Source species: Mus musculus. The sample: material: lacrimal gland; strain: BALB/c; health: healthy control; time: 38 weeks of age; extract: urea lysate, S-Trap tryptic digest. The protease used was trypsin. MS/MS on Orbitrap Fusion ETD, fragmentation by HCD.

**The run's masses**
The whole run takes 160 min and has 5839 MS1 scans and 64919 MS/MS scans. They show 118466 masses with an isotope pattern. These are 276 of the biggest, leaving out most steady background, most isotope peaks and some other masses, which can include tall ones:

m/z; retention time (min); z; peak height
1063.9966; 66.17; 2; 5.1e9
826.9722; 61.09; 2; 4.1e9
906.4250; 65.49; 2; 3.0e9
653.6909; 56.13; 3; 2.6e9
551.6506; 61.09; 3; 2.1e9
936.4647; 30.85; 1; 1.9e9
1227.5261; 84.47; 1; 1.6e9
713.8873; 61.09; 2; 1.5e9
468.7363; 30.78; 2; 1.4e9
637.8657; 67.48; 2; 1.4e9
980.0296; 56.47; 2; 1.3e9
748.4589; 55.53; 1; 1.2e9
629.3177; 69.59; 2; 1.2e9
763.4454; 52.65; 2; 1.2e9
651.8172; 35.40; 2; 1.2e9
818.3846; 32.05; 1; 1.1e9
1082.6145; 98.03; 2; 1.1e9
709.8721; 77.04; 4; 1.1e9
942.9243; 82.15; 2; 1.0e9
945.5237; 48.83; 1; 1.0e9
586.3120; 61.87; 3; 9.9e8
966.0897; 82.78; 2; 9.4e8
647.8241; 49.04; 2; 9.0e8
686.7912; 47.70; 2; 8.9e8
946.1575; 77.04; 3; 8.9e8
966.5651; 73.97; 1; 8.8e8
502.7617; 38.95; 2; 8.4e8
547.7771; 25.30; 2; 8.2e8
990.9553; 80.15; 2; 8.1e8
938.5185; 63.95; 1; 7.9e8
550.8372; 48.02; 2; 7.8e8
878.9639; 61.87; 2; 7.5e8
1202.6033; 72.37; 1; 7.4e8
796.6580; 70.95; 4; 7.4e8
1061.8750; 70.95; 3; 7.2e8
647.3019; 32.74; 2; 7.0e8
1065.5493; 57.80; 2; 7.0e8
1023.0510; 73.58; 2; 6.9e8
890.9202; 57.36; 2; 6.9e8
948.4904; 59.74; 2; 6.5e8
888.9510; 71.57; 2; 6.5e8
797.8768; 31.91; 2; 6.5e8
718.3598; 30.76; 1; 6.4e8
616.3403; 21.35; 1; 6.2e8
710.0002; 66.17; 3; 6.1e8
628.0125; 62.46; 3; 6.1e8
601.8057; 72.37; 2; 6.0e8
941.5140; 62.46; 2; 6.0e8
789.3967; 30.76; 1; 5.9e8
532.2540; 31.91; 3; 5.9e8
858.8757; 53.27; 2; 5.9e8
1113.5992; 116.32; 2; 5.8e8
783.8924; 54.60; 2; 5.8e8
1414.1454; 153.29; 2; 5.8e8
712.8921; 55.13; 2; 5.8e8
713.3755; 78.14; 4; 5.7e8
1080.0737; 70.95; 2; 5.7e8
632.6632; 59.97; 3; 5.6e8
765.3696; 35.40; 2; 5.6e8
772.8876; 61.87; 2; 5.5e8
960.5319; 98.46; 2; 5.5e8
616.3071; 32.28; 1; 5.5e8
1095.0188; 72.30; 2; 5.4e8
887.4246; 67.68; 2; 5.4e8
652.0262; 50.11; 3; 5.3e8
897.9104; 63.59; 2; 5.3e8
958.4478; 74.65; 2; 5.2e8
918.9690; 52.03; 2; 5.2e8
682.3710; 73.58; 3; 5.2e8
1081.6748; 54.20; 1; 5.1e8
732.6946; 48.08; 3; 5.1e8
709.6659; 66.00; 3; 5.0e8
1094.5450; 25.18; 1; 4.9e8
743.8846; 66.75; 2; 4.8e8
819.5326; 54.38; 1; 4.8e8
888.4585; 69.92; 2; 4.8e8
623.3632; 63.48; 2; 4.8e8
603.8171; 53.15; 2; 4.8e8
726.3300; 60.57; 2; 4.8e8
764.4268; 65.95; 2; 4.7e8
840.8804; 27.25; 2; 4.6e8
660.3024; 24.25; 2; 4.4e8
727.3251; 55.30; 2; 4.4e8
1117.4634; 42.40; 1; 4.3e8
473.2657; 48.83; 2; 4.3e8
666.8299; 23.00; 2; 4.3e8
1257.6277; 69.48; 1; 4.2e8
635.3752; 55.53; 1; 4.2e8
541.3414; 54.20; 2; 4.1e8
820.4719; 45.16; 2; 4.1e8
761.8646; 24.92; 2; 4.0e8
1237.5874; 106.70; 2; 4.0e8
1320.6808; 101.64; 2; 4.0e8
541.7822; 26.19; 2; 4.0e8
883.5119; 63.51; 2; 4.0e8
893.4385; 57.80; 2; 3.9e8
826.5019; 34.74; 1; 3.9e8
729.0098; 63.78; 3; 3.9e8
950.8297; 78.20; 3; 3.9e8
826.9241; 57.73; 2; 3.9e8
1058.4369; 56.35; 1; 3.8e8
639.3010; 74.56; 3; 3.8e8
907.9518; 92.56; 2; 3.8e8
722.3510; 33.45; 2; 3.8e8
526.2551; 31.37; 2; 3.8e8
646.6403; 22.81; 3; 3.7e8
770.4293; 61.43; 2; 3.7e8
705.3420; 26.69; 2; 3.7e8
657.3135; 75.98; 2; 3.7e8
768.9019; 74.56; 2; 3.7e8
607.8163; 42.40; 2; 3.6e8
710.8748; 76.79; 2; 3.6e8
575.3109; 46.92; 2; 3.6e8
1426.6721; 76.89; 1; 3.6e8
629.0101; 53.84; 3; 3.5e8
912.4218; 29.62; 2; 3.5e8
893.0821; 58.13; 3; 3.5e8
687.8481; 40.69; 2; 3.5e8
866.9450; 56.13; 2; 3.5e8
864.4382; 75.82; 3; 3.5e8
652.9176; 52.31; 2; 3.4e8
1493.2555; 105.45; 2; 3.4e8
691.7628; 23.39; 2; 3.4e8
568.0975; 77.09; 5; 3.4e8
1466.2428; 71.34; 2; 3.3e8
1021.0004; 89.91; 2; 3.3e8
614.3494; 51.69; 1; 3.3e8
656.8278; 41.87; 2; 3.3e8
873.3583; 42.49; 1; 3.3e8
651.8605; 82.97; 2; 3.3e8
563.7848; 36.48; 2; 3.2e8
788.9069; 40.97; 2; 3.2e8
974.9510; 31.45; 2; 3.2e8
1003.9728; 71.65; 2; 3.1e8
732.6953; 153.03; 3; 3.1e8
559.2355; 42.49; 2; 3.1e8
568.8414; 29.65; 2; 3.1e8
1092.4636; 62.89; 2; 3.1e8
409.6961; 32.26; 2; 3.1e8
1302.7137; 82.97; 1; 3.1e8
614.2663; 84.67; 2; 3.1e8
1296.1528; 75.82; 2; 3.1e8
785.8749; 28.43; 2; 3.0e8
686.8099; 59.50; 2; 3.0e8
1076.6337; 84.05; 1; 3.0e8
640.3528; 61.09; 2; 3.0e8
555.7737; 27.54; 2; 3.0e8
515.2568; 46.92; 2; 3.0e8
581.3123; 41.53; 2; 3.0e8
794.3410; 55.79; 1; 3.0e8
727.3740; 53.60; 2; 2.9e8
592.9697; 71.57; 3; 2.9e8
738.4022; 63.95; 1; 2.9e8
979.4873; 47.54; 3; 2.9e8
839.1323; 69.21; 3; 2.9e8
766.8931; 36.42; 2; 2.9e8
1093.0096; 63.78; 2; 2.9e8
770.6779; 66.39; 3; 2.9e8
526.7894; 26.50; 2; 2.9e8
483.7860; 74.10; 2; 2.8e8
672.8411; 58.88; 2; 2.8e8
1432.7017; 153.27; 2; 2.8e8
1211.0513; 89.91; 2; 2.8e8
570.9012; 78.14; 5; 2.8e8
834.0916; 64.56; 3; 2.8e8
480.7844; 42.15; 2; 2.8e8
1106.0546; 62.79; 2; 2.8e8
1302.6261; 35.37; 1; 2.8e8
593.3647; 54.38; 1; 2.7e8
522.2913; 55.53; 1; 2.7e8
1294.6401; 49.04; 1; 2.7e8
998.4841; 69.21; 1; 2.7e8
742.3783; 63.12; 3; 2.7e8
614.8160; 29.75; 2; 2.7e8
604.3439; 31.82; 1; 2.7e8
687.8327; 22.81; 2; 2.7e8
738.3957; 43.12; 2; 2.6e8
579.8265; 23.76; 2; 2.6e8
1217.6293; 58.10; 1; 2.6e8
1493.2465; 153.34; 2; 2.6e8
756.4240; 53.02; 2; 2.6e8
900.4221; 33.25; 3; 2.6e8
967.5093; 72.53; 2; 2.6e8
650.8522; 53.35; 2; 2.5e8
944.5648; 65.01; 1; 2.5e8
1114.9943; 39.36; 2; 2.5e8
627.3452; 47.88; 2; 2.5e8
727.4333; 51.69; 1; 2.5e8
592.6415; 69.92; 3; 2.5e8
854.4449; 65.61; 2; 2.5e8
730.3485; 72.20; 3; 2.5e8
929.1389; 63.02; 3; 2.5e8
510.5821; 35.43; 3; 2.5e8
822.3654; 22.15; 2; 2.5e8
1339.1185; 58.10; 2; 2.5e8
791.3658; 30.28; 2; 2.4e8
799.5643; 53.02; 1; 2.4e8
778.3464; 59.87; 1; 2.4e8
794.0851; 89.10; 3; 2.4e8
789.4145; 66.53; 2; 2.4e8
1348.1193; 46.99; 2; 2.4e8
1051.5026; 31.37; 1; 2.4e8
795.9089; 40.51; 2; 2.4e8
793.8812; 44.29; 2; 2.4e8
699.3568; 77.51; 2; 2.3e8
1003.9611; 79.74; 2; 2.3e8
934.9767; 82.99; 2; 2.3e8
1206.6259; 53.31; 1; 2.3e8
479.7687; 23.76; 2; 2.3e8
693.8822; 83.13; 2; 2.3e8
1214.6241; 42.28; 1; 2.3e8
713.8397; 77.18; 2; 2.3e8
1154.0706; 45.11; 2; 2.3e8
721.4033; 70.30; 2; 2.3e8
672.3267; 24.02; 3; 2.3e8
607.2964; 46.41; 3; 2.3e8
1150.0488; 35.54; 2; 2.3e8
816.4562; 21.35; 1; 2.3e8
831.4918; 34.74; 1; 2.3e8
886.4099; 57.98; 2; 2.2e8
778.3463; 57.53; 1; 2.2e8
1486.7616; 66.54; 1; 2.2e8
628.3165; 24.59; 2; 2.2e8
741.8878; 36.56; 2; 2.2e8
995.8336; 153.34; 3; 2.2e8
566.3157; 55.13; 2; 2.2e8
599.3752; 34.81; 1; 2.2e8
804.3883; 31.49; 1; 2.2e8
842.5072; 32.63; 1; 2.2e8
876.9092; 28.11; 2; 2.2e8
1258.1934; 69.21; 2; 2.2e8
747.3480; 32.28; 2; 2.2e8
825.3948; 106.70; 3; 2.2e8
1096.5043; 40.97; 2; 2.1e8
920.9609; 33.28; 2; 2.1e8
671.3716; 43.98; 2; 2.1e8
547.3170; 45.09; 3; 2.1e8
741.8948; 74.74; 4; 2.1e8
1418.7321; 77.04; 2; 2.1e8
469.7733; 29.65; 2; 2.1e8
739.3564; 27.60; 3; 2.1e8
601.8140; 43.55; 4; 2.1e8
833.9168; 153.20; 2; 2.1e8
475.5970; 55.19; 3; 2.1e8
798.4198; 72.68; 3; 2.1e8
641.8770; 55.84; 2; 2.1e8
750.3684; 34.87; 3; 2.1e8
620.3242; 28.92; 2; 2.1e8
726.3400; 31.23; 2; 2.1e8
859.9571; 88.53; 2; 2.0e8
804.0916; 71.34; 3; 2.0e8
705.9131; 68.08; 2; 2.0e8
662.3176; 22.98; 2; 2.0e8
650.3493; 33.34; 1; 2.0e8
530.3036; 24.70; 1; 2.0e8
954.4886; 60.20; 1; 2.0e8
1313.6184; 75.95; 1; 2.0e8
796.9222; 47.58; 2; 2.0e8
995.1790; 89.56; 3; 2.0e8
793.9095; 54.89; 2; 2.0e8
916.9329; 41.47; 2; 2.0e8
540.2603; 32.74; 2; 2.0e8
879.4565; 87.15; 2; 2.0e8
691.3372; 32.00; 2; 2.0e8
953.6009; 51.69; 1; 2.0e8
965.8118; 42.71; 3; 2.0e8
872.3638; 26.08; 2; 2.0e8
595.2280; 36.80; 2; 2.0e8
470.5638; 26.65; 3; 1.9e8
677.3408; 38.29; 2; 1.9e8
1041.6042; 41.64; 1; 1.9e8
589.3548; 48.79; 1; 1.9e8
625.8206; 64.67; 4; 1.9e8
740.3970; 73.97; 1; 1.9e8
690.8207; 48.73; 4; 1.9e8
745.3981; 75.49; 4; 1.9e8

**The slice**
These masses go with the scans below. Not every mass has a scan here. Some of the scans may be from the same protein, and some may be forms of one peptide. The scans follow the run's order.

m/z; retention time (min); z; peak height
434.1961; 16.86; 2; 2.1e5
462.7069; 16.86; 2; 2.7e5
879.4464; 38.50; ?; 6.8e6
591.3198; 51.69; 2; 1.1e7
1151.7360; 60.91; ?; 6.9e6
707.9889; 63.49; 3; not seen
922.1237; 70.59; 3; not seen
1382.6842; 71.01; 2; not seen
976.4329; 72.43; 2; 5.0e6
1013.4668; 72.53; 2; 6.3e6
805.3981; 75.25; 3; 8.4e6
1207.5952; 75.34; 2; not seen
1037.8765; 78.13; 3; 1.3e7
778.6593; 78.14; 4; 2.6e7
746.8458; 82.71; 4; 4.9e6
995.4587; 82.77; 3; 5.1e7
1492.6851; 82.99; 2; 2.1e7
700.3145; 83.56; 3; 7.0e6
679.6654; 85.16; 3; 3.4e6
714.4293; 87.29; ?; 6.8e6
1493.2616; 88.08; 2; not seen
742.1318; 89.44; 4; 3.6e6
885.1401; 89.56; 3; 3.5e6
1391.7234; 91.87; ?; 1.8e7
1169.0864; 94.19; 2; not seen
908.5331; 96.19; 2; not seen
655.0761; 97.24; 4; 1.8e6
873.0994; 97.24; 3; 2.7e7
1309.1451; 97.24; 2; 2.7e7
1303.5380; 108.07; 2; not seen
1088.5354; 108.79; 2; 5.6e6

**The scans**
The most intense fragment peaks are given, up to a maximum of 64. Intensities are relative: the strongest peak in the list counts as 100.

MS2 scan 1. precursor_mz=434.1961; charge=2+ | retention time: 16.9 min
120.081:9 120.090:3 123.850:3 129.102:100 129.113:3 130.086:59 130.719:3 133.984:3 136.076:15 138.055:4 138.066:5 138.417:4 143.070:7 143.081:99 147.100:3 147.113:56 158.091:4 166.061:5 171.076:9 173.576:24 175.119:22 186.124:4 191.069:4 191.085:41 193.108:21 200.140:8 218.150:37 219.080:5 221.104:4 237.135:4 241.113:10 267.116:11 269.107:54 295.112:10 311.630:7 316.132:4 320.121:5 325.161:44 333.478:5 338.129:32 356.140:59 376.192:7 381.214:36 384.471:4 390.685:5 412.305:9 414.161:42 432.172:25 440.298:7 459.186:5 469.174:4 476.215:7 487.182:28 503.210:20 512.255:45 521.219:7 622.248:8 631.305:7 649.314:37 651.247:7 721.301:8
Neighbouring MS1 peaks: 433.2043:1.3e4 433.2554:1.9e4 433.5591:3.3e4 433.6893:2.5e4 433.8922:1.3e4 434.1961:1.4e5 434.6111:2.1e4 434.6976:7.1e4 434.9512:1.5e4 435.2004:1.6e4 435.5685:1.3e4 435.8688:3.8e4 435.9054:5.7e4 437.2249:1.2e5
First choice: SMHMYAK, probability 0.99
From: Pyruvate dehydrogenase E1 component subunit alpha, somatic form, mitochondrial (Pdha1, P35486)
Assignments: 129.102 = y1-H2O | 130.086 = y1-NH3 | 356.140 = b3 | 147.113 = y1 | 269.107 = int MH | 512.255 = y4 | 325.161 = y5^2+ | 191.085 = a2 | 218.150 = y2 | 649.314 = y5 | 381.214 = y3 | 338.129 = b3-H2O | 487.182 = b4 | 432.172 = int HMY | 503.210 = int HMYA | 136.076 = Imm-Y | 267.116 = int MY-CO | 241.113 = int MH-CO | 295.112 = int MY | 200.140 = y2-H2O | 459.186 = a4 | 219.080 = b2 | 390.685 = y6^2+ | 469.174 = b4-H2O

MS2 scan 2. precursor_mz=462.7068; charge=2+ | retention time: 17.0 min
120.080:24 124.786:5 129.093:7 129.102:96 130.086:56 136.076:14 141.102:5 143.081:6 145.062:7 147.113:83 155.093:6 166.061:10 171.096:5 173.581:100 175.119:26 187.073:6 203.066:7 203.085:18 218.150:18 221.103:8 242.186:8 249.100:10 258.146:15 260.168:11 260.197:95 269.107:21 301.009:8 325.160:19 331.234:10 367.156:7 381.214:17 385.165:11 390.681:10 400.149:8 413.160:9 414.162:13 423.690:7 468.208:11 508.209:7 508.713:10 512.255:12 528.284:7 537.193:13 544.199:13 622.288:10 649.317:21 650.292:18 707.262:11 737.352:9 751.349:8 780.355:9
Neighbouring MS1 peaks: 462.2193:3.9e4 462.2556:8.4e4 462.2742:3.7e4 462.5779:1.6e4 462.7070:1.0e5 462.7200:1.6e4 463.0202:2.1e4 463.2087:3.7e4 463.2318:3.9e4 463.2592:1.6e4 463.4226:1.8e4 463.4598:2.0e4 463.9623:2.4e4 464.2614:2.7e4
Relative to scan 1, the neutral mass is about 57.02 Da heavier. The two peak together, so the shorter may have broken off the longer in the ion source. The peaks in common include scan 1's y1, y2, y3, y4, y5, y5^2+ and y6^2+. Shifted by that mass: that scan's b3 to 413.160 (b4 here), b4 to 544.199 (b5 here).
First choice: GSMHMYAK, probability 0.99
From: Pyruvate dehydrogenase E1 component subunit alpha, somatic form, mitochondrial (Pdha1, P35486)
Assignments: 129.102 = y1-H2O | 147.113 = y1 | 130.086 = y1-NH3 | 649.317 = y5 | 325.160 = y5^2+ | 218.150 = y2 | 381.214 = y3 | 136.076 = Imm-Y | 544.199 = b5 | 512.255 = y4 | 385.165 = a4 | 707.262 = b6 | 390.681 = y6^2+ | 413.160 = b4 | 780.355 = y6 | 400.149 = int MHM | 145.062 = b2

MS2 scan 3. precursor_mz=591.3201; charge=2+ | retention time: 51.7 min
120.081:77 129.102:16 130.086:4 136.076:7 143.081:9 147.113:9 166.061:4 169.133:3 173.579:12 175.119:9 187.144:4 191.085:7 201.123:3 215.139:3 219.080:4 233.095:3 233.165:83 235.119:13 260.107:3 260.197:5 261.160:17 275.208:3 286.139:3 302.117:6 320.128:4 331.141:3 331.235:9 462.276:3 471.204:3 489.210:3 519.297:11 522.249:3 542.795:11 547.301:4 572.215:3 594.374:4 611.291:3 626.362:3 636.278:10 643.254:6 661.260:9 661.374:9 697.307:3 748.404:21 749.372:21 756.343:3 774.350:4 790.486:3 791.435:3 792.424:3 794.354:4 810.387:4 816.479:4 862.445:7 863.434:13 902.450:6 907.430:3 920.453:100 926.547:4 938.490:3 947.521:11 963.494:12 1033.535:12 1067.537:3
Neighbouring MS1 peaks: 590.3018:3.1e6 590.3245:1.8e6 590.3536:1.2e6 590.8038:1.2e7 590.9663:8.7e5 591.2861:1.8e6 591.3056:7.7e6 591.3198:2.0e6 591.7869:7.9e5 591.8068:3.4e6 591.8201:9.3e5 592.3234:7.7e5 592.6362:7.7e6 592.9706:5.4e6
First choice: PHMDIEALKK, probability 0.85
From: Large ribosomal subunit protein uL1 (Rpl10a, P53026)
Assignments: 129.102 = y1-H2O | 235.119 = b2 | 947.521 = y8 | 542.795 = y9^2+ | 147.113 = y1 | 816.479 = y7 | 130.086 = y1-NH3 | 794.354 = b7 | 275.208 = y2 | 907.430 = b8

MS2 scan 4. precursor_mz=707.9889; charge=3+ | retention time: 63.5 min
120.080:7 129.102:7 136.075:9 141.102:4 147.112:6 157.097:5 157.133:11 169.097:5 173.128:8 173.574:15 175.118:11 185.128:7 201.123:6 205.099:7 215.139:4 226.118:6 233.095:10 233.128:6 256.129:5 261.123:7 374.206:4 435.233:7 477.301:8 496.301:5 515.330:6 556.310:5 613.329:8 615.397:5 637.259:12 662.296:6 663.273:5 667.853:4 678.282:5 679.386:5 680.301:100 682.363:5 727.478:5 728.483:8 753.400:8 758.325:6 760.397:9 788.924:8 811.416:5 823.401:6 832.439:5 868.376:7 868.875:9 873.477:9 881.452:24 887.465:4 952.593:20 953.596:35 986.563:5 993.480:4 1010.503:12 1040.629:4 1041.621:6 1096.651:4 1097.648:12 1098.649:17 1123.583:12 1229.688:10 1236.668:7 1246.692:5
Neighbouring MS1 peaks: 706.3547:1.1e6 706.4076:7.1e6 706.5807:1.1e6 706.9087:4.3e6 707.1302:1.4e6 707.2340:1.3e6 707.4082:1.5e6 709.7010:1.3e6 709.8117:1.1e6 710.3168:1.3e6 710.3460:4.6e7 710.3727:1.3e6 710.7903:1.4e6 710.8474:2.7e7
First choice: VSSLGYGSGFC(mmts)HPSYVPYR, probability 0.90
From: Keratin-associated protein (Krtap13-1, Q8K198) (or a close relative), a common contaminant
Assignments: 881.452 = y7 | 175.118 = y1 | 136.075 = Imm-Y | 868.875 = y15^2+ iso1 | 120.080 = Imm-F | 868.376 = y15^2+ | 435.233 = y3 | 758.325 = y13^2+ | 169.097 = b2-H2O | 256.129 = b3-H2O

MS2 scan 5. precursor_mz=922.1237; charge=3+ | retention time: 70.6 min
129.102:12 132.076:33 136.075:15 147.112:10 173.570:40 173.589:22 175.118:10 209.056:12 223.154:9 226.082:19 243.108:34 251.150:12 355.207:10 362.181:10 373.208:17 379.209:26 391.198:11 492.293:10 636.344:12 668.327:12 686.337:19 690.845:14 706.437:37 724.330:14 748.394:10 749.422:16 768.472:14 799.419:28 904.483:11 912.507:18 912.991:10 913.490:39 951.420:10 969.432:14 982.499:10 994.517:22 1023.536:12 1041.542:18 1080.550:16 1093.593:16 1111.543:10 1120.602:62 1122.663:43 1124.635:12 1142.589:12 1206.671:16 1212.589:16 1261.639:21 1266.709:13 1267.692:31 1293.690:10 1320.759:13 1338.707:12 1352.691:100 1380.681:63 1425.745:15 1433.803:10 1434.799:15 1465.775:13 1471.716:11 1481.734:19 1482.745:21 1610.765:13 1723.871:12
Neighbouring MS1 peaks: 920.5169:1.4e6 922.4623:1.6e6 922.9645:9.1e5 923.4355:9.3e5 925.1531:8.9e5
First choice: NQPGSTLTEILETPATEQQELEHAK, probability 0.90
From: a variant or close relative of Ras GTPase-activating-like protein IQGAP2 (Iqgap2, Q3UQ44)
Assignments: 1380.681 = y12 | 243.108 = b2 | 1482.745 = b14 iso1 | 1261.639 = y23^2+ | 226.082 = b2-NH3 | 1481.734 = b14 | 1212.589 = y10 | 690.845 = y12^2+ | 1610.765 = y14 | 129.102 = y1-H2O | 1723.871 = y15 | 1111.543 = y9 | 147.112 = y1 | 982.499 = y8 | 355.207 = y3

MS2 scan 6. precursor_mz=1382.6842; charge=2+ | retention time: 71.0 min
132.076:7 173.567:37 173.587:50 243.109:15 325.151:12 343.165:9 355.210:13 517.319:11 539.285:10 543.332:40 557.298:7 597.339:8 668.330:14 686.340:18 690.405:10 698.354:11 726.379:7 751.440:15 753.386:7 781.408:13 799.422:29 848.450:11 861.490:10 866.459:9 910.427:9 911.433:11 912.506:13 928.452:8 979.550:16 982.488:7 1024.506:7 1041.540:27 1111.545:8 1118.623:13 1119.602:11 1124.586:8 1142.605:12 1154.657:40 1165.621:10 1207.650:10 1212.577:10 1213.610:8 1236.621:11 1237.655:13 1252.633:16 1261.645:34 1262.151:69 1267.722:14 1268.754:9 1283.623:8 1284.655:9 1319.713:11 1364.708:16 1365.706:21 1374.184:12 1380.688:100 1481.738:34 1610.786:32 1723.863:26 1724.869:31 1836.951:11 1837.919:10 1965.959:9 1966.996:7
Same neutral mass as scan 5, at another charge and at about the same time. The peaks in common include that scan's y3, y8, y9, y10, y12, y14, y15 and y23^2+.
First choice: NQPGSTLTEILETPATEQQELEHAK, probability 0.99
From: a variant or close relative of Ras GTPase-activating-like protein IQGAP2 (Iqgap2, Q3UQ44)
Assignments: 1380.688 = y12 | 1262.151 = y23^2+ iso1 | 1261.645 = y23^2+ | 1481.738 = b14 | 1610.786 = y14 | 1724.869 = y15 iso1 | 1041.540 = b10 | 1723.863 = y15 | 1252.633 = y23-H2O^2+ | 243.109 = b2 | 355.210 = y3 | 1374.184 = prec-NH3^2+ | 698.354 = b7 | 1836.951 = y16 | 911.433 = b9-NH3 | 1212.577 = y10 | 343.165 = int PGST | 910.427 = b9-H2O | 1965.959 = y17 | 928.452 = b9 | 597.339 = y5 | 1283.623 = b12 | 1111.545 = y9 | 726.379 = y6 | 982.488 = y8 | 1024.506 = b10-NH3 | 557.298 = int PGSTLT

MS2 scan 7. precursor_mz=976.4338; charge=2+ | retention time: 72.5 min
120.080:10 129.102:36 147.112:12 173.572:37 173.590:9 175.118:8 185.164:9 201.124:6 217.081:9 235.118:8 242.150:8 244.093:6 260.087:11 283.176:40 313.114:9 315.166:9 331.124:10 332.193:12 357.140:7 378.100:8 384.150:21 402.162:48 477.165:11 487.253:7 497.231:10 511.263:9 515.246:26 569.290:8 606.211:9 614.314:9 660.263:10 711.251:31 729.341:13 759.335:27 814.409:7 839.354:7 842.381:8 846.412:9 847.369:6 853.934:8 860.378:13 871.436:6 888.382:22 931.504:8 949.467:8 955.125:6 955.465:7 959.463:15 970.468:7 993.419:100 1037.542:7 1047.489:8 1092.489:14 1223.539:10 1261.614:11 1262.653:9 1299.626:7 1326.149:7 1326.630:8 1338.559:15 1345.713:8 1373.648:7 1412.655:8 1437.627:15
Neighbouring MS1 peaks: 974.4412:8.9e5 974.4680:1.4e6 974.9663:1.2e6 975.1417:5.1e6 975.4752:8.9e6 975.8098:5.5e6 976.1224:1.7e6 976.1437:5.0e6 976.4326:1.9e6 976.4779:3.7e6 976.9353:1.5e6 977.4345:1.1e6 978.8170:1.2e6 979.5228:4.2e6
First choice: SGDAAIVDMVPGKPMC(mmts)VES, probability 0.99
From: Elongation factor 1-alpha 1 (Eef1a1, P10126)
Assignments: 993.419 = y9 | 402.162 = b5 | 283.176 = int PGK | 711.251 = y6 | 515.246 = b6 | 384.150 = b5-H2O | 1338.559 = y12 | 1437.627 = y13 | 1092.489 = y10 | 729.341 = b8 | 860.378 = b9 | 260.087 = b3 | 477.165 = int PMC(mmts)V | 1223.539 = y11 | 331.124 = b4 | 497.231 = b6-H2O | 660.263 = int PGKPMC(mmts) | 614.314 = b7 | 313.114 = b4-H2O | 606.211 = int PMC(mmts)VE | 217.081 = y2-H2O | 378.100 = int PMC(mmts) | 487.253 = a6 | 839.354 = y7 | 244.093 = int GDA

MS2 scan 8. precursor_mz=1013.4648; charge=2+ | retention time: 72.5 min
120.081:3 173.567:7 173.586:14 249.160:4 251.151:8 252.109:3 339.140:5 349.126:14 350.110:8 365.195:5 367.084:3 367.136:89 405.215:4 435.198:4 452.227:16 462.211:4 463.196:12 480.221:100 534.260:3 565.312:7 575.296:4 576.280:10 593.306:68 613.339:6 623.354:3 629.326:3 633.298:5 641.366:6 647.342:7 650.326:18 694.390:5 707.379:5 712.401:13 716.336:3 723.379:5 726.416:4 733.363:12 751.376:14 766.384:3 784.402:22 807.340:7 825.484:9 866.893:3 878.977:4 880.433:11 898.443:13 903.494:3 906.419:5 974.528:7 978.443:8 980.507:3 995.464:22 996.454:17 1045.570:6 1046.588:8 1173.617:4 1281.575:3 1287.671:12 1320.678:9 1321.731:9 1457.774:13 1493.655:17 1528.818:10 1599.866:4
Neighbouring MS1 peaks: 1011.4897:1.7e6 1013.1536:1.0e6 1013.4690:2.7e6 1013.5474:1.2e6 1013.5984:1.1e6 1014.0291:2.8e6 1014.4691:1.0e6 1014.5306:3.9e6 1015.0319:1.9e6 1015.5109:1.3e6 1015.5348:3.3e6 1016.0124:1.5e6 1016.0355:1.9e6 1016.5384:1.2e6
First choice: YLQQPDC(mmts)LLVGTNMDNR, probability 0.90
From: Glycerol-3-phosphate phosphatase (Pgp, Q8CHP8)
Assignments: 1493.655 = y13 | 807.340 = y7 | 906.419 = y8 | 249.160 = a2 | 405.215 = b3 | 1281.575 = y11

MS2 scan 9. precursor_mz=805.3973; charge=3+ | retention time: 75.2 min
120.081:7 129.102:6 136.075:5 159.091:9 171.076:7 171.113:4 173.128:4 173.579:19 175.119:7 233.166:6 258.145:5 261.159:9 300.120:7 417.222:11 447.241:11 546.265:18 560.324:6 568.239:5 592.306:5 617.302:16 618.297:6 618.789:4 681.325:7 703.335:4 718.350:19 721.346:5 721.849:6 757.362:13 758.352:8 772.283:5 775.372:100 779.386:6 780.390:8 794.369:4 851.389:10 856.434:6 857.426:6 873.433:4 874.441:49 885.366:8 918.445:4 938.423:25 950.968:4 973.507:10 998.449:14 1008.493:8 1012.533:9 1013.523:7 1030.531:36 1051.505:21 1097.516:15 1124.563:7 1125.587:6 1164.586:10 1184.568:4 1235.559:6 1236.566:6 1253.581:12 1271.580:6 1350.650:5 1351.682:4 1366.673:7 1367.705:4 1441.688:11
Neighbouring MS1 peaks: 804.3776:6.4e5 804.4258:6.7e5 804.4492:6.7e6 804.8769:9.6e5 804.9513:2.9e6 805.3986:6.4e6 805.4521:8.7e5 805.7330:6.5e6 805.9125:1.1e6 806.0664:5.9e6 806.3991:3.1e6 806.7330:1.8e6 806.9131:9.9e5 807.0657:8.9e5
First choice: STEPC(mmts)AHLLVSSIGVVGTAEQNR, probability 0.99
From: D-dopachrome decarboxylase (Ddt, O35215)
Assignments: 775.372 = y7 | 874.441 = y8 | 1030.531 = y10 | 718.350 = y6 | 546.265 = y4 | 617.302 = y5 | 1097.516 = b10 | 998.449 = b9 | 757.362 = y7-H2O | 1253.581 = b12-H2O | 1441.688 = b14 | 417.222 = y3 | 973.507 = y9 | 758.352 = y7-NH3 | 885.366 = b8 | 175.119 = y1 | 171.076 = b2-H2O | 300.120 = b3-H2O | 681.325 = int PC(mmts)AHLL | 856.434 = y8-H2O | 1271.580 = b12 | 721.849 = b14^2+ iso1 | 258.145 = int SIG | 721.346 = b14^2+ | 568.239 = int PC(mmts)AHL | 772.283 = b7 | 171.113 = int IG

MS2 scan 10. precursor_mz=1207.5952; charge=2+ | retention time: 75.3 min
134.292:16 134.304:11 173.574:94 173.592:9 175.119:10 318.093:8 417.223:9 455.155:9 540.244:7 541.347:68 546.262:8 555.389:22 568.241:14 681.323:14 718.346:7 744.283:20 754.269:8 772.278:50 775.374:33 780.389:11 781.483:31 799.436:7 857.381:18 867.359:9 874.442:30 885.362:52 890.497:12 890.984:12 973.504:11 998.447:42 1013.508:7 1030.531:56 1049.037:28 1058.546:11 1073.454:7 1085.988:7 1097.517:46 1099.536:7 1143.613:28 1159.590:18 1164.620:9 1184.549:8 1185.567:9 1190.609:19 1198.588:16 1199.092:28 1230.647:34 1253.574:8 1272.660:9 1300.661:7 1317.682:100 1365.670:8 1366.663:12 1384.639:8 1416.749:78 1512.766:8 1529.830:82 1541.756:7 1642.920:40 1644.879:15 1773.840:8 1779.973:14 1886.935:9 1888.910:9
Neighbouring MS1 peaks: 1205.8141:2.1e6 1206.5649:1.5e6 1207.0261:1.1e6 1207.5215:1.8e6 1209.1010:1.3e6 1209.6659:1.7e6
The same neutral mass as scan 9, at another charge and at about the same time. Shared peaks include scan 9's y1, y3, y4, y6, y7, y8, y9 and y10.
First choice: STEPC(mmts)AHLLVSSIGVVGTAEQNR, probability 0.99
From: D-dopachrome decarboxylase (Ddt, O35215)
Assignments: 1317.682 = y13 | 1529.830 = y15 | 1416.749 = y14 | 1030.531 = y10 | 885.362 = b8 | 772.278 = b7 | 1097.517 = b10 | 998.447 = b9 | 1642.920 = y16 | 1230.647 = y12 | 775.374 = y7 | 874.442 = y8 | 1049.037 = y20^2+ | 1143.613 = y11 | 1199.092 = prec-NH3^2+ | 744.283 = a7 | 1198.588 = prec-H2O^2+ | 1779.973 = y17 | 681.323 = int PC(mmts)AHLL | 568.241 = int PC(mmts)AHL | 1366.663 = b13-H2O | 890.497 = y17^2+ | 973.504 = y9 | 175.119 = y1 | 455.155 = int PC(mmts)AH | 867.359 = b8-H2O | 417.223 = y3 | 1184.549 = b11 | 546.262 = y4 | 318.093 = int PC(mmts)A | 754.269 = b7-H2O | 1253.574 = b12-H2O | 718.346 = y6 | 1300.661 = y13-NH3 | 1013.508 = y10-NH3

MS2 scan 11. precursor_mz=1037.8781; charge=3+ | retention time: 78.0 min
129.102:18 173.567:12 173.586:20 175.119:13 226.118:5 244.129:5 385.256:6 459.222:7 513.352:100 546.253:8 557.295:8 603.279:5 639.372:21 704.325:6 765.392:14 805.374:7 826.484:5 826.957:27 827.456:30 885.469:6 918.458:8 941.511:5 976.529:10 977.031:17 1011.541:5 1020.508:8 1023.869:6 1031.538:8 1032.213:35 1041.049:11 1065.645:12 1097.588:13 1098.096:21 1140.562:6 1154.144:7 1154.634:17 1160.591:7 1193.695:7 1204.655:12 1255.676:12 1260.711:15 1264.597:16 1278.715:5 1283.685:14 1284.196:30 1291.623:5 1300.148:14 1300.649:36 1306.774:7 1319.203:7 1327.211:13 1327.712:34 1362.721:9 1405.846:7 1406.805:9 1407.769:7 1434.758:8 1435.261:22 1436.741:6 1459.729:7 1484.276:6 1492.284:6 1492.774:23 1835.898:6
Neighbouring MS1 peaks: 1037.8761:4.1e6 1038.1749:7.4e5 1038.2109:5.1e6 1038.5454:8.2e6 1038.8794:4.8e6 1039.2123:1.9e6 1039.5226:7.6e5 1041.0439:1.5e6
First choice: KDGSASGTTLLEALDC(mmts)ILPPTRPTDKPLR, probability 0.99
From: Elongation factor 1-alpha 1 (Eef1a1, P10126)
Assignments: 513.352 = y4 | 1300.649 = b25^2+ iso1 | 1032.213 = prec-NH3^3+ | 1327.712 = y24^2+ iso1 | 827.456 = y14^2+ iso1 | 1284.196 = y23^2+ iso1 | 826.957 = y14^2+ | 1435.261 = y27^2+ iso1 | 639.372 = y11^2+ | 1098.096 = y19^2+ iso1 | 977.031 = y17^2+ iso1 | 1260.711 = y11-NH3 | 1283.685 = y23^2+ | 1300.148 = b25^2+ | 1327.211 = y24^2+ | 1097.588 = y19^2+ | 175.119 = y1 | 1204.655 = y21^2+ | 1041.049 = y18^2+ | 976.529 = y17^2+ | 1362.721 = y25^2+ | 918.458 = b10 | 1434.758 = y27^2+ | 546.253 = b6 | 1031.538 = b11 | 1459.729 = b15 | 459.222 = b5 | 805.374 = b9 | 1160.591 = b12 | 1154.144 = y20^2+ | 704.325 = b8 | 1492.284 = y28^2+ | 385.256 = y3 | 226.118 = b2-H2O | 244.129 = b2 | 1291.623 = b25-NH3^2+ | 826.484 = y7 | 603.279 = b7

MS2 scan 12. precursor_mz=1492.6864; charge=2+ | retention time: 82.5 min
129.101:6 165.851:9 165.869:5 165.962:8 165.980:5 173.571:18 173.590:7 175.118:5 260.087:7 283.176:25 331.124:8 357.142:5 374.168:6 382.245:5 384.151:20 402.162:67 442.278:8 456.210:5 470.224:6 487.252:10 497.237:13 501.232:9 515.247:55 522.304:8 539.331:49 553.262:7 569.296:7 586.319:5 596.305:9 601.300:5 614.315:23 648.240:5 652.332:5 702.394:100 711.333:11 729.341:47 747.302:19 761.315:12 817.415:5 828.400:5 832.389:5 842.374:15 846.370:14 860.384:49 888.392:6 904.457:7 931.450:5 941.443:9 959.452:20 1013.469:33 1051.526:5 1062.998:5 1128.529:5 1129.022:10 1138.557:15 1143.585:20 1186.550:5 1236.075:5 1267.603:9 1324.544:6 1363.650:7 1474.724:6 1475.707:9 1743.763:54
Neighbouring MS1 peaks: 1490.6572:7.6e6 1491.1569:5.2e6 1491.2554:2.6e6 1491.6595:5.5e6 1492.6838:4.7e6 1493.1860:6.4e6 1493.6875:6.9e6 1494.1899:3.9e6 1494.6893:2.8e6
Relative to scan 7, this peptide measures about 1032.51 Da heavier. Shared peaks include that scan's b3, b4, b5, b6, b7, b8 and b9. Shifted by that mass: that scan's y6 to 1743.763 (y15 here).
First choice: SGDAAIVDMVPGKPMC(mmts)VESFSDYPPLGR, probability 0.99
From: Elongation factor 1-alpha 1 (Eef1a1, P10126)
Assignments: 702.394 = y6 | 402.162 = b5 | 515.247 = b6 | 1743.763 = y15 | 860.384 = b9 | 539.331 = y5 | 729.341 = b8 | 1013.469 = y18^2+ | 283.176 = int PGK | 614.315 = b7 | 959.452 = b10 | 384.151 = b5-H2O | 1138.557 = y10 | 842.374 = b9-H2O | 497.237 = b6-H2O | 711.333 = b8-H2O | 1129.022 = y20^2+ iso1 | 487.252 = a6 | 941.443 = b10-H2O | 1267.603 = y11 | 596.305 = b7-H2O | 442.278 = y4 | 522.304 = y5-NH3 | 331.124 = b4 | 260.087 = b3 | 904.457 = y8 | 374.168 = a5 | 382.245 = int VPGK | 175.118 = y1 | 832.389 = a9 | 1062.998 = y19^2+ | 586.319 = a7 | 1051.526 = y9 | 931.450 = a10 | 817.415 = y7 | 1128.529 = y20^2+

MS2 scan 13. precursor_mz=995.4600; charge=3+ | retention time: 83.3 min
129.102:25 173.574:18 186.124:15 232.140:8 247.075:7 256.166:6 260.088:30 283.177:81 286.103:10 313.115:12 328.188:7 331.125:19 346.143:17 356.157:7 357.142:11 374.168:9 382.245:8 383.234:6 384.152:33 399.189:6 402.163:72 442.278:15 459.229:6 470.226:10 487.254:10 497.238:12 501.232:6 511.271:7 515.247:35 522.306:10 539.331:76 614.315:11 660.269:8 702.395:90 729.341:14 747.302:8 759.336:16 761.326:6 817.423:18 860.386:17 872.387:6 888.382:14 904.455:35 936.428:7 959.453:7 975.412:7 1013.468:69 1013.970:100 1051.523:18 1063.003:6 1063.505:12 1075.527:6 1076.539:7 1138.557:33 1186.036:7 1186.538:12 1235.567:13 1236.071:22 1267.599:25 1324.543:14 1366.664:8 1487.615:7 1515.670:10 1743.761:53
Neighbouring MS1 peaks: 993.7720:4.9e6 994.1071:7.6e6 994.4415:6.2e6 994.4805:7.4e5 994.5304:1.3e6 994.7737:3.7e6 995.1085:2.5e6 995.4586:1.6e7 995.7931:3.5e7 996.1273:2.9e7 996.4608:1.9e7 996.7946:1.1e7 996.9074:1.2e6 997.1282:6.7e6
The same neutral mass as scan 12, in a different charge state. The peaks in common include scan 12's y7, y8, y9, y10, y11, y15, y18^2+ and y19^2+.
First choice: SGDAAIVDMVPGKPMC(mmts)VESFSDYPPLGR, probability 0.99
From: Elongation factor 1-alpha 1 (Eef1a1, P10126)
Assignments: 1013.970 = y18^2+ iso1 | 702.395 = y6 | 283.177 = int PGK | 539.331 = y5 | 402.163 = b5 | 1013.468 = y18^2+ | 1743.761 = y15 | 515.247 = b6 | 904.455 = y8 | 384.152 = b5-H2O | 1138.557 = y10 | 260.088 = b3 | 1267.599 = y11 | 1236.071 = y22^2+ iso1 | 331.125 = b4 | 1051.523 = y9 | 817.423 = y7 | 346.143 = int VDM | 860.386 = b9 | 186.124 = int GK | 442.278 = y4 | 729.341 = b8 | 1235.567 = y22^2+ | 313.115 = b4-H2O | 1186.538 = y21^2+ iso1 | 497.238 = b6-H2O | 1063.505 = y19^2+ iso1 | 614.315 = b7 | 487.254 = a6 | 1515.670 = y13 | 522.306 = y5-NH3 | 374.168 = a5 | 382.245 = int VPGK | 660.269 = int PGKPMC(mmts) | 1366.664 = y12 | 232.140 = y2 | 959.453 = b10 | 1186.036 = y21^2+ | 511.271 = int PGKPM | 247.075 = int DM | 328.188 = int IVD | 936.428 = y16^2+ | 256.166 = int AAI | 872.387 = y15^2+ | 459.229 = int IVDM | 1063.003 = y19^2+

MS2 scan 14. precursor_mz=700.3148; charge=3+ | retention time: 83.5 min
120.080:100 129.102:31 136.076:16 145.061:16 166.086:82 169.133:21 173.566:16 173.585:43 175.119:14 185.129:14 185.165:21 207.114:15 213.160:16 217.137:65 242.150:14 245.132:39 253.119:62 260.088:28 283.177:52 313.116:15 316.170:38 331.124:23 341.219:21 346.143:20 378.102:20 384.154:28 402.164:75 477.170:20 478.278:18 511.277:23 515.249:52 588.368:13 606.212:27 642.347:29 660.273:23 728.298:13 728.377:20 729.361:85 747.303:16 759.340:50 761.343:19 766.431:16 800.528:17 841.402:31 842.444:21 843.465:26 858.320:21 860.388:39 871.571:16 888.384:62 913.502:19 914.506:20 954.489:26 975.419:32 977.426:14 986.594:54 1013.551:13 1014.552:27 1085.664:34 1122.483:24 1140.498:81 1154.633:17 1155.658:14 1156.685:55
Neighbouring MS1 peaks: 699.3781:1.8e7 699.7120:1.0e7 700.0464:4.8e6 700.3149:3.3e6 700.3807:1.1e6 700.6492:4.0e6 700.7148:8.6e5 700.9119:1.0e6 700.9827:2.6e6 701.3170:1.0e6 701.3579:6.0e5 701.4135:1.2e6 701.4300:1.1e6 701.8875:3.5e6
Compared with scan 7, the neutral mass is about 147.07 Da heavier. The peaks in common include that scan's b3, b4, b5, b6 and b9. Moved by the same mass: scan 7's y6 to 858.320 (y7 here), y9 to 1140.498 (y10 here).
First choice: SGDAAIVDMVPGKPMC(mmts)VESF, probability 0.99
From: Elongation factor 1-alpha 1 (Eef1a1, P10126)
Assignments: 120.080 = Imm-F | 166.086 = y1 | 1140.498 = y10 | 402.164 = b5 | 253.119 = y2 | 283.177 = int PGK | 515.249 = b6 | 860.388 = b9 | 260.088 = b3 | 384.154 = b5-H2O | 606.212 = int PMC(mmts)VE | 1122.483 = y10-H2O | 331.124 = b4 | 858.320 = y7 | 346.143 = int VDM | 477.170 = int PMC(mmts)V | 145.061 = b2 | 313.116 = b4-H2O

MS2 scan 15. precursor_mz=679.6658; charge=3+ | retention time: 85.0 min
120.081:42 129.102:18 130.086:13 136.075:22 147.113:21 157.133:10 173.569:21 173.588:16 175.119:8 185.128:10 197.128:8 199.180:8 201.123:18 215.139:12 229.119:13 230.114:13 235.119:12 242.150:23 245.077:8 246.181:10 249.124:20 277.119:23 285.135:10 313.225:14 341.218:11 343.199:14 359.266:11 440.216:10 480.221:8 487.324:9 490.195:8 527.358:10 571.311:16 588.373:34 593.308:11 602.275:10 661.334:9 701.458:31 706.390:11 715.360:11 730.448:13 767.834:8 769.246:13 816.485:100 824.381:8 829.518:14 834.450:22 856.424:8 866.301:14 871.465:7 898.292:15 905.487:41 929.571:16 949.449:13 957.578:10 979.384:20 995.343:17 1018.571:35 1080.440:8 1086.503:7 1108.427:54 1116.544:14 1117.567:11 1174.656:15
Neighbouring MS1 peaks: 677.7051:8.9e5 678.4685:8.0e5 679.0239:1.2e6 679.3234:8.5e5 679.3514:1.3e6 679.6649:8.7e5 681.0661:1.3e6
First choice: IPHFGYC(mmts)DEIDLTQLVK, probability 0.99
From: Lipoamide acyltransferase component of branched-chain alpha-keto acid dehydrogenase complex, mitochondrial (Dbt, P53395)
Assignments: 816.485 = y7 | 1108.427 = b9 | 120.081 = Imm-F | 588.373 = y5 | 701.458 = y6 | 136.075 = Imm-Y | 147.113 = y1 | 979.384 = b8 | 129.102 = y1-H2O | 929.571 = y8 | 343.199 = int LTQ | 130.086 = y1-NH3 | 341.218 = int QLV | 715.360 = b6 | 359.266 = y3 | 246.181 = y2 | 602.275 = int PHFGY | 487.324 = y4 | 490.195 = b8^2+

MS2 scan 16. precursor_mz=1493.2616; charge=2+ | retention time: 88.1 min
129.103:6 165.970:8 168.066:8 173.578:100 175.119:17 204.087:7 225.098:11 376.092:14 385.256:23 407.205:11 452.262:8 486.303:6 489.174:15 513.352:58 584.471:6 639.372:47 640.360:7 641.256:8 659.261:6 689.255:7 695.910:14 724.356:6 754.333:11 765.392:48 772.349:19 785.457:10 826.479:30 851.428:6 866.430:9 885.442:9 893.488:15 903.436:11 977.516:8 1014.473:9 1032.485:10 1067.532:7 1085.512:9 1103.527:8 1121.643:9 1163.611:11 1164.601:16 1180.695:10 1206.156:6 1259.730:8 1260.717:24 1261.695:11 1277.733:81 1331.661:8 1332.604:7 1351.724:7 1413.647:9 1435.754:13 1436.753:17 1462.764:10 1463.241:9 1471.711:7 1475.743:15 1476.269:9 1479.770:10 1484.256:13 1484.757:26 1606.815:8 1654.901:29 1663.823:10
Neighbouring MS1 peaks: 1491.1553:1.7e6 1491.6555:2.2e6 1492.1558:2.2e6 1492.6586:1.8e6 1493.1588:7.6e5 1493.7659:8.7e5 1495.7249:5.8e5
First choice: DGSASGTTLLEALDC(triox)ILPPTRPTDKPLR, probability 0.40
From: Elongation factor 1-alpha 1 (Eef1a1, P10126), if the peptide is right
Assignments: 1277.733 = y11 | 513.352 = y4 | 826.479 = y7 | 1654.901 = y14 | 1484.757 = prec-NH3^2+ | 1260.717 = y11-NH3 | 385.256 = y3 | 772.349 = b9-H2O | 175.119 = y1 | 1435.754 = y27^2+ | 1484.256 = prec-H2O^2+ | 903.436 = b10 | 1032.485 = b11 | 1180.695 = y10 | 1085.512 = b12-H2O | 885.442 = b10-H2O | 1014.473 = b11-H2O | 1103.527 = b12 | 452.262 = int PPTR | 977.516 = y17^2+ | 1259.730 = y11-H2O | 659.261 = b8-H2O

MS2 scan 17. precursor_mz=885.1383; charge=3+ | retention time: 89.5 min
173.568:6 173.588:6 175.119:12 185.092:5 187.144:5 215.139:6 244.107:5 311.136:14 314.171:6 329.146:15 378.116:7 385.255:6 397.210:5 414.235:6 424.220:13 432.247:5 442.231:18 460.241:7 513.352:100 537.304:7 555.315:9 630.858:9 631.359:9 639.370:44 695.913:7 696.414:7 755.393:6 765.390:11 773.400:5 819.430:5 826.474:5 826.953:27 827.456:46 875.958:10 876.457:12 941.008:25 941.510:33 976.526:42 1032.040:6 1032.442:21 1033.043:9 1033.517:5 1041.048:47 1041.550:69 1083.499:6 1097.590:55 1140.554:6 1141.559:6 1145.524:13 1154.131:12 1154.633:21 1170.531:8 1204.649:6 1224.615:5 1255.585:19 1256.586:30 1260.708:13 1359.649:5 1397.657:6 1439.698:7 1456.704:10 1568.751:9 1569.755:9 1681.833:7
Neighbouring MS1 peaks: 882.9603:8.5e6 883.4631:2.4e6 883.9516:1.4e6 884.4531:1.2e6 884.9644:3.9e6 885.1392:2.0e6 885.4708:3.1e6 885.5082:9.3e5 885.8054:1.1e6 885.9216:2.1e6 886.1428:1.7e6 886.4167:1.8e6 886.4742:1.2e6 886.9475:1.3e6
Relative to scan 11, the neutral mass is about 458.22 Da lighter. Recurring here: that scan's y7, y11^2+, y14^2+, y17^2+, y18^2+, y19^2+, y20^2+ and y21^2+. Moved by the same mass: scan 11's b10 to 460.241 (b5 here).
First choice: SGTTLLEALDC(mmts)ILPPTRPTDKPLR, probability 0.99
From: Elongation factor 1-alpha 1 (Eef1a1, P10126)
Assignments: 513.352 = y4 | 1041.550 = y18^2+ iso1 | 1097.590 = y19^2+ | 1041.048 = y18^2+ | 827.456 = y14^2+ iso1 | 639.370 = y11^2+ | 976.526 = y17^2+ | 941.510 = y16^2+ iso1 | 826.953 = y14^2+ | 941.008 = y16^2+ | 1154.633 = y20^2+ iso1 | 442.231 = b5-H2O | 329.146 = b4-H2O | 1260.708 = y11-NH3 | 876.457 = y15-NH3^2+ iso1 | 1154.131 = y20^2+ | 175.119 = y1 | 875.958 = y15-NH3^2+ | 631.359 = y11-NH3^2+ iso1 | 555.315 = b6-H2O | 630.858 = y11-NH3^2+ | 460.241 = b5 | 696.414 = y12^2+ iso1 | 695.913 = y12^2+ | 378.116 = int LDC(mmts) | 314.171 = int LEA | 385.255 = y3 | 755.393 = b8-H2O | 1032.040 = y18-H2O^2+ | 215.139 = int TL | 1204.649 = y21^2+ | 432.247 = a5 | 826.474 = y7 | 773.400 = b8 | 187.144 = int TL-CO

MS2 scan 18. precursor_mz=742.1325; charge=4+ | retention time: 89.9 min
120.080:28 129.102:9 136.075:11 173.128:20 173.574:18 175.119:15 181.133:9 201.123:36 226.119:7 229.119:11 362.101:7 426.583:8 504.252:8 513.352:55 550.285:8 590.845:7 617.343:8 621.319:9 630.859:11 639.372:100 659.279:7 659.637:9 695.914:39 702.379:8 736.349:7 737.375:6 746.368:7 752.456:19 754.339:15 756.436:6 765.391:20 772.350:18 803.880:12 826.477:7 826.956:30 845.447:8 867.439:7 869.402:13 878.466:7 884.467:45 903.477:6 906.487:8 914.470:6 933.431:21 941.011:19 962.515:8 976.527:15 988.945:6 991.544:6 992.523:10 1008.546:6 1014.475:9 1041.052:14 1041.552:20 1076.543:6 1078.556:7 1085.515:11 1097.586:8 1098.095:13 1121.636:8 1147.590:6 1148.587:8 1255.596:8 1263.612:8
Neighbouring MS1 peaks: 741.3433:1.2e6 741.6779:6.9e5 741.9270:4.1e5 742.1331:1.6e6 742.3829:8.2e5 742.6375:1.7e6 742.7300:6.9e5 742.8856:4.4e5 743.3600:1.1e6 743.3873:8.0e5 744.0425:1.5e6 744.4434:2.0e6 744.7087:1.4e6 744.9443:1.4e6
First choice: DGSASGTT(-h2o)LLEALDC(mmts)ILPPTRPTDKPLR, probability 0.10 or DGSASGT(-h2o)TLLEALDC(mmts)ILPPTRPTDKPLR, probability 0.10 or D(-h2o)GSASGTTLLEALDC(mmts)ILPPTRPTDKPLR, probability 0.05 or DGS(-h2o)ASGTTLLEALDC(mmts)ILPPTRPTDKPLR, probability 0.05
The peaks do not settle the modification site.
From: Elongation factor 1-alpha 1 (Eef1a1, P10126), if the peptide is right
Assignments (top candidate): 639.372 = y11^2+ | 513.352 = y4 | 884.467 = y15^2+ | 695.914 = y12^2+ | 201.123 = int LD-CO | 826.956 = y14^2+ | 1041.552 = y18^2+ iso1 | 941.011 = y16^2+ | 752.456 = y13^2+ | 772.350 = b9 | 175.119 = y1 | 976.527 = y17^2+ | 754.339 = b9-H2O | 1041.052 = y18^2+ | 1098.095 = y19^2+ iso1 | 630.859 = y11-NH3^2+ | 1085.515 = b12 | 229.119 = int LD | 1014.475 = b11 | 1097.586 = y19^2+ | 426.583 = y11^3+ | 590.845 = y10^2+ | 826.477 = y7

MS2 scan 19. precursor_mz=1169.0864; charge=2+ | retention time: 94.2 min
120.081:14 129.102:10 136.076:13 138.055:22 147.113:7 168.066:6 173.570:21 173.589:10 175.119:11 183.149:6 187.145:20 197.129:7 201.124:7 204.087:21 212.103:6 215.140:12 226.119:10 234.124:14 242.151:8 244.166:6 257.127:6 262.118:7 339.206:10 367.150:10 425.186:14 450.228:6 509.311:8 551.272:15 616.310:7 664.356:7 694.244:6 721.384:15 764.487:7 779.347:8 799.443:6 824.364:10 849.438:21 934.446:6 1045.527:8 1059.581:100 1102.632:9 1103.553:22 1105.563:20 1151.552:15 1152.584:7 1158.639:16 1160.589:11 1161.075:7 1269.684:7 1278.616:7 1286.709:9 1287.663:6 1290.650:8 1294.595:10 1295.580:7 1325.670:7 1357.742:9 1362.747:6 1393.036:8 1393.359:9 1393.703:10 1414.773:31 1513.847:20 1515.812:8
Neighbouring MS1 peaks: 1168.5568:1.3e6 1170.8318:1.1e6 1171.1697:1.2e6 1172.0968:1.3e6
First choice: NFYGGN(deam)GIVGAQVPLGAGIALAC(mmts)K, probability 0.90
From: Pyruvate dehydrogenase E1 component subunit alpha, somatic form, mitochondrial (Pdha1, P35486)
Assignments: 1059.581 = y11 | 1414.773 = y15 | 1103.553 = y23-NH3^2+ | 849.438 = y9 | 1513.847 = y16 | 1158.639 = y12 | 721.384 = y7 | 551.272 = y5 | 234.124 = a2 | 120.081 = Imm-F | 425.186 = b3 | 136.076 = Imm-Y | 1160.589 = prec-NH3^2+ | 339.206 = int PLGA | 367.150 = y3 | 824.364 = b8 | 129.102 = y1-H2O | 1357.742 = y14 | 1286.709 = y13 | 242.151 = int LGA | 509.311 = int PLGAGI | 664.356 = y6 | 262.118 = b2 | 1278.616 = b13 | 197.129 = int VP | 1269.684 = y13-NH3 | 147.113 = y1 | 257.127 = int GAQ | 694.244 = b7-NH3

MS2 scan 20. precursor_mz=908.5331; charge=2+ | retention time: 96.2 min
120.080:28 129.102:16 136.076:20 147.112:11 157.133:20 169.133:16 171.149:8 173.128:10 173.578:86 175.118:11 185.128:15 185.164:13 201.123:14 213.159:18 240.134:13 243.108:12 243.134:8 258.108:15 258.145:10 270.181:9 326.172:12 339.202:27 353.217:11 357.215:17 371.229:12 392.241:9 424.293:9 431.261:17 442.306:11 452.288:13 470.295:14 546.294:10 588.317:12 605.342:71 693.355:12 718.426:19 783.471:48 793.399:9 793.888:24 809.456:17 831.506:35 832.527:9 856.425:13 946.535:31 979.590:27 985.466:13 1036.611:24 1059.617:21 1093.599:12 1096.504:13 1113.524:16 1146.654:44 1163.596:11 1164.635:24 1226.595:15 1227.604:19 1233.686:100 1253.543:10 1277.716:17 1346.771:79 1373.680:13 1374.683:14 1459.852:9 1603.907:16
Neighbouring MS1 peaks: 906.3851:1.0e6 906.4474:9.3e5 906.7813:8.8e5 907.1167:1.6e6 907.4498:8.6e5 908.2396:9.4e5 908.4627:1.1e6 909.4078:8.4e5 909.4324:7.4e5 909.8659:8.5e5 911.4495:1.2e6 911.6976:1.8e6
First choice: VLGSIISSLDLLPYGLR, probability 0.99
From: Ras GTPase-activating-like protein IQGAP2 (Iqgap2, Q3UQ44)
Assignments: 1233.686 = y11 | 1346.771 = y12 | 605.342 = y5 | 1146.654 = y10 | 831.506 = y7 | 946.535 = y8 | 339.202 = b4-H2O | 1059.617 = y9 | 136.076 = Imm-Y | 718.426 = y6 | 213.159 = b2 | 357.215 = b4 | 1603.907 = y15 | 201.123 = int SI | 470.295 = b5 | 240.134 = int LGS-H2O | 452.288 = b5-H2O | 185.164 = a2 | 588.317 = y5-NH3 | 371.229 = int LGSI | 442.306 = a5 | 175.118 = y1 | 173.128 = int SI-CO | 258.145 = int LGS | 1459.852 = y13 | 270.181 = b3

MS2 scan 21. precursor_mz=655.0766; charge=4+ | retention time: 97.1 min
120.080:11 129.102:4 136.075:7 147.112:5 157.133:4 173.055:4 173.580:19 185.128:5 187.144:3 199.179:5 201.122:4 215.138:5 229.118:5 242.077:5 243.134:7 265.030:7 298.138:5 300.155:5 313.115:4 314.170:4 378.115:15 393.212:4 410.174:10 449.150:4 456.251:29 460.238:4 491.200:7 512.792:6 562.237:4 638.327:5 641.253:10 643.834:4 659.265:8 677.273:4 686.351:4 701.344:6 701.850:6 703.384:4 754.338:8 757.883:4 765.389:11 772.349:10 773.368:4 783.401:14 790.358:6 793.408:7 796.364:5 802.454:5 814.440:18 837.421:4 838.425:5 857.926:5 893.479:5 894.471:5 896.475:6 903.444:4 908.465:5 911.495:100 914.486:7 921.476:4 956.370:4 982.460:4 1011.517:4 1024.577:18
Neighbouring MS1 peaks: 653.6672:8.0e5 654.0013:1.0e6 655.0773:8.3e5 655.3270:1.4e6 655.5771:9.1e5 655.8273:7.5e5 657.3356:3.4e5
First choice: DGSASGTTLLEALDC(mmts)ILPPTRPTDK, probability 0.99
From: Elongation factor 1-alpha 1 (Eef1a1, P10126)
Assignments: 911.495 = y8 | 456.251 = y8^2+ | 814.440 = y7 | 1024.577 = y9 | 378.115 = int LDC(mmts) | 772.349 = b9-H2O | 659.265 = b8-H2O | 491.200 = int LDC(mmts)I | 243.134 = int LE | 265.030 = int DC(mmts) | 793.408 = y14^2+ | 512.792 = y9^2+ | 790.358 = b9 | 701.850 = y12^2+ iso1 | 701.344 = y12^2+ | 242.077 = b3-H2O | 857.926 = y15^2+ | 894.471 = y8-NH3 | 215.138 = int TL | 893.479 = y8-H2O | 229.118 = int LD | 185.128 = int AL | 300.155 = y5-NH3^2+ | 147.112 = y1 | 173.055 = b2 | 157.133 = int AL-CO | 757.883 = y13^2+ | 314.170 = int LEA | 129.102 = y1-H2O | 643.834 = y11^2+ | 201.122 = int LD-CO | 677.273 = b8 | 313.115 = b4-H2O | 903.444 = b10 | 460.238 = y4 | 449.150 = int ALDC(mmts) | 187.144 = int TL-CO

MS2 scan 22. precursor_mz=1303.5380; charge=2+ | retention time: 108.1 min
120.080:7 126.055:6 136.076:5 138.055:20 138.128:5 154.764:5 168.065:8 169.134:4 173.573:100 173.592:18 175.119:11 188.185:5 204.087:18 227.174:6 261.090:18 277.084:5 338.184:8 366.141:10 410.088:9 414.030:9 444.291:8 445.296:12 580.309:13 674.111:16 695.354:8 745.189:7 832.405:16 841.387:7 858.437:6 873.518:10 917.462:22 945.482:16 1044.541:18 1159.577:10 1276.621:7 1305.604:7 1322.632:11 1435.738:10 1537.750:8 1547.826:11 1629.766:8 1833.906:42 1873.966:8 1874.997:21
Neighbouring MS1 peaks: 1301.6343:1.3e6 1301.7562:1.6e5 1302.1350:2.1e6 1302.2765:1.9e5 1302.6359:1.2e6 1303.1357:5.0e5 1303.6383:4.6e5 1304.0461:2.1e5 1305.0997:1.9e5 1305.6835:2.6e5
First choice: MEC(mmts)C(mmts)DVPAETLYDVLHDIEYR, probability 0.99
From: START domain-containing protein 10 (Stard10, Q9JMD3)
Assignments: 1833.906 = y15 | 917.462 = y15^2+ | 261.090 = b2 | 1044.541 = y8 | 832.405 = y6 | 674.111 = b5 | 945.482 = y7 | 580.309 = y4 | 1322.632 = y10 | 175.119 = y1 | 1435.738 = y11 | 1159.577 = y9 | 410.088 = b3 | 414.030 = int C(mmts)C(mmts)D | 338.184 = y2 | 1305.604 = y10-NH3 | 136.076 = Imm-Y

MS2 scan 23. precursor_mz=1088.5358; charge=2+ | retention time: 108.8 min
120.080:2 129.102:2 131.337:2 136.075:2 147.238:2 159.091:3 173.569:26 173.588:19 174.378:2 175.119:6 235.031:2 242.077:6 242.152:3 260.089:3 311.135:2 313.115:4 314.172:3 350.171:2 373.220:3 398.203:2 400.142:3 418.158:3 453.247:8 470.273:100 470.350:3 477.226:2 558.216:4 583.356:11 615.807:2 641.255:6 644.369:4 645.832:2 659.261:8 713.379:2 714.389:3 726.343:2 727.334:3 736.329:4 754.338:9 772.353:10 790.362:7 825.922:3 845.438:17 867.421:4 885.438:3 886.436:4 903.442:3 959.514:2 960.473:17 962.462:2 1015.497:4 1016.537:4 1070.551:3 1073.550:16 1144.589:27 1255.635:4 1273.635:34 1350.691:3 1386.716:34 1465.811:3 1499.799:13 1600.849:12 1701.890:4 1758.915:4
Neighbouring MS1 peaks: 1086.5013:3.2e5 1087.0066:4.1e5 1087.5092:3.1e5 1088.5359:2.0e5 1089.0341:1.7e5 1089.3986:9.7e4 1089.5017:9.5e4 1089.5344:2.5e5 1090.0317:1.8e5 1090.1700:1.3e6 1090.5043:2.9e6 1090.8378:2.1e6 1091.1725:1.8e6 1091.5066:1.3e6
Relative to scan 21, the neutral mass is about 441.22 Da lighter. The peaks in common include scan 21's b9 and b10. Shifted by that mass: scan 21's y7 to 373.220 (y3 here), y8 to 470.273 (y4 here), y9 to 583.356 (y5 here).
First choice: DGSASGTTLLEALDC(mmts)ILPPTR, probability 0.99
From: Elongation factor 1-alpha 1 (Eef1a1, P10126)
Assignments: 470.273 = y4 | 1273.635 = y11 | 1386.716 = y12 | 1144.589 = y10 | 845.438 = y7 | 960.473 = y8 | 1073.550 = y9 | 1499.799 = y13 | 1600.849 = y14 | 583.356 = y5 | 772.353 = b9-H2O | 659.261 = b8-H2O | 453.247 = y4-NH3 | 790.362 = b9 | 175.119 = y1 | 242.077 = b3-H2O | 1701.890 = y15 | 558.216 = b7-H2O | 1758.915 = y16 | 313.115 = b4-H2O | 885.438 = b10-H2O | 903.442 = b10 | 373.220 = y3 | 260.089 = b3 | 314.172 = int LEA | 418.158 = b5

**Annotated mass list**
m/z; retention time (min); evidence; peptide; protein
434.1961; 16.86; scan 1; SMHMYAK; Pdha1
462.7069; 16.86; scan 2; GSMHMYAK; Pdha1
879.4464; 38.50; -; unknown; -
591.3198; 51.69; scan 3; PHMDIEALKK; Rpl10a
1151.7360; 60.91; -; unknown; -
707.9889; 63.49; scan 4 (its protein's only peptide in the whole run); VSSLGYGSGFC(mmts)HPSYVPYR; Krtap13-1 (or a close relative), a contaminant (rests on one peptide)
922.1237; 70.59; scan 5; NQPGSTLTEILETPATEQQELEHAK; a variant or close relative of Iqgap2
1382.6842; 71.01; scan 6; NQPGSTLTEILETPATEQQELEHAK; a variant or close relative of Iqgap2
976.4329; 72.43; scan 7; SGDAAIVDMVPGKPMC(mmts)VES; Eef1a1
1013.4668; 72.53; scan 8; YLQQPDC(mmts)LLVGTNMDNR; Pgp
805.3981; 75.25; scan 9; STEPC(mmts)AHLLVSSIGVVGTAEQNR; Ddt
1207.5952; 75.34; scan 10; STEPC(mmts)AHLLVSSIGVVGTAEQNR; Ddt
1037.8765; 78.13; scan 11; KDGSASGTTLLEALDC(mmts)ILPPTRPTDKPLR; Eef1a1
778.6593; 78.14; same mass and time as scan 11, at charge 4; KDGSASGTTLLEALDC(mmts)ILPPTRPTDKPLR; Eef1a1
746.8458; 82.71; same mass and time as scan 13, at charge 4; SGDAAIVDMVPGKPMC(mmts)VESFSDYPPLGR; Eef1a1
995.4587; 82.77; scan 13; SGDAAIVDMVPGKPMC(mmts)VESFSDYPPLGR; Eef1a1
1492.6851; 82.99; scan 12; SGDAAIVDMVPGKPMC(mmts)VESFSDYPPLGR; Eef1a1
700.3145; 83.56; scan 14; SGDAAIVDMVPGKPMC(mmts)VESF; Eef1a1
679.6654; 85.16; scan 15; IPHFGYC(mmts)DEIDLTQLVK; Dbt
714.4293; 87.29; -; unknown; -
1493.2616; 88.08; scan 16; DGSASGTTLLEALDC(triox)ILPPTRPTDKPLR (only a guess); Eef1a1, if the peptide is right
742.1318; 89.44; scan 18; DGSASGTT(-h2o)LLEALDC(mmts)ILPPTRPTDKPLR (only a guess); Eef1a1, if the peptide is right
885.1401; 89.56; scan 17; SGTTLLEALDC(mmts)ILPPTRPTDKPLR; Eef1a1
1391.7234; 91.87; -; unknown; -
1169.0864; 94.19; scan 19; NFYGGN(deam)GIVGAQVPLGAGIALAC(mmts)K; Pdha1
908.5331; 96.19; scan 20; VLGSIISSLDLLPYGLR; Iqgap2
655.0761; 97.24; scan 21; DGSASGTTLLEALDC(mmts)ILPPTRPTDK; Eef1a1
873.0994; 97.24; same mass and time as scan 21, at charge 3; DGSASGTTLLEALDC(mmts)ILPPTRPTDK; Eef1a1
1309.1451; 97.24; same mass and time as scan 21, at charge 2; DGSASGTTLLEALDC(mmts)ILPPTRPTDK; Eef1a1
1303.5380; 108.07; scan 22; MEC(mmts)C(mmts)DVPAETLYDVLHDIEYR; Stard10
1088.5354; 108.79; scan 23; DGSASGTTLLEALDC(mmts)ILPPTR; Eef1a1

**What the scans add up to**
- Scans 1, 2 and 19: 3 peptides of Pyruvate dehydrogenase E1 component subunit alpha, somatic form, mitochondrial (Pdha1, P35486). These scans cover residues 151-182 of its 390 residues.
- Scans 5, 6 and 20: 2 peptides of Ras GTPase-activating-like protein IQGAP2 (Iqgap2, Q3UQ44) or of its close relatives.
- Scans 7, 11, 12, 13, 14, 17, 21 and 23: 7 peptides of Elongation factor 1-alpha 1 (Eef1a1, P10126). These scans cover residues 219-247 and 396-423 of its 462 residues. Scans 16 and 18 may belong here too.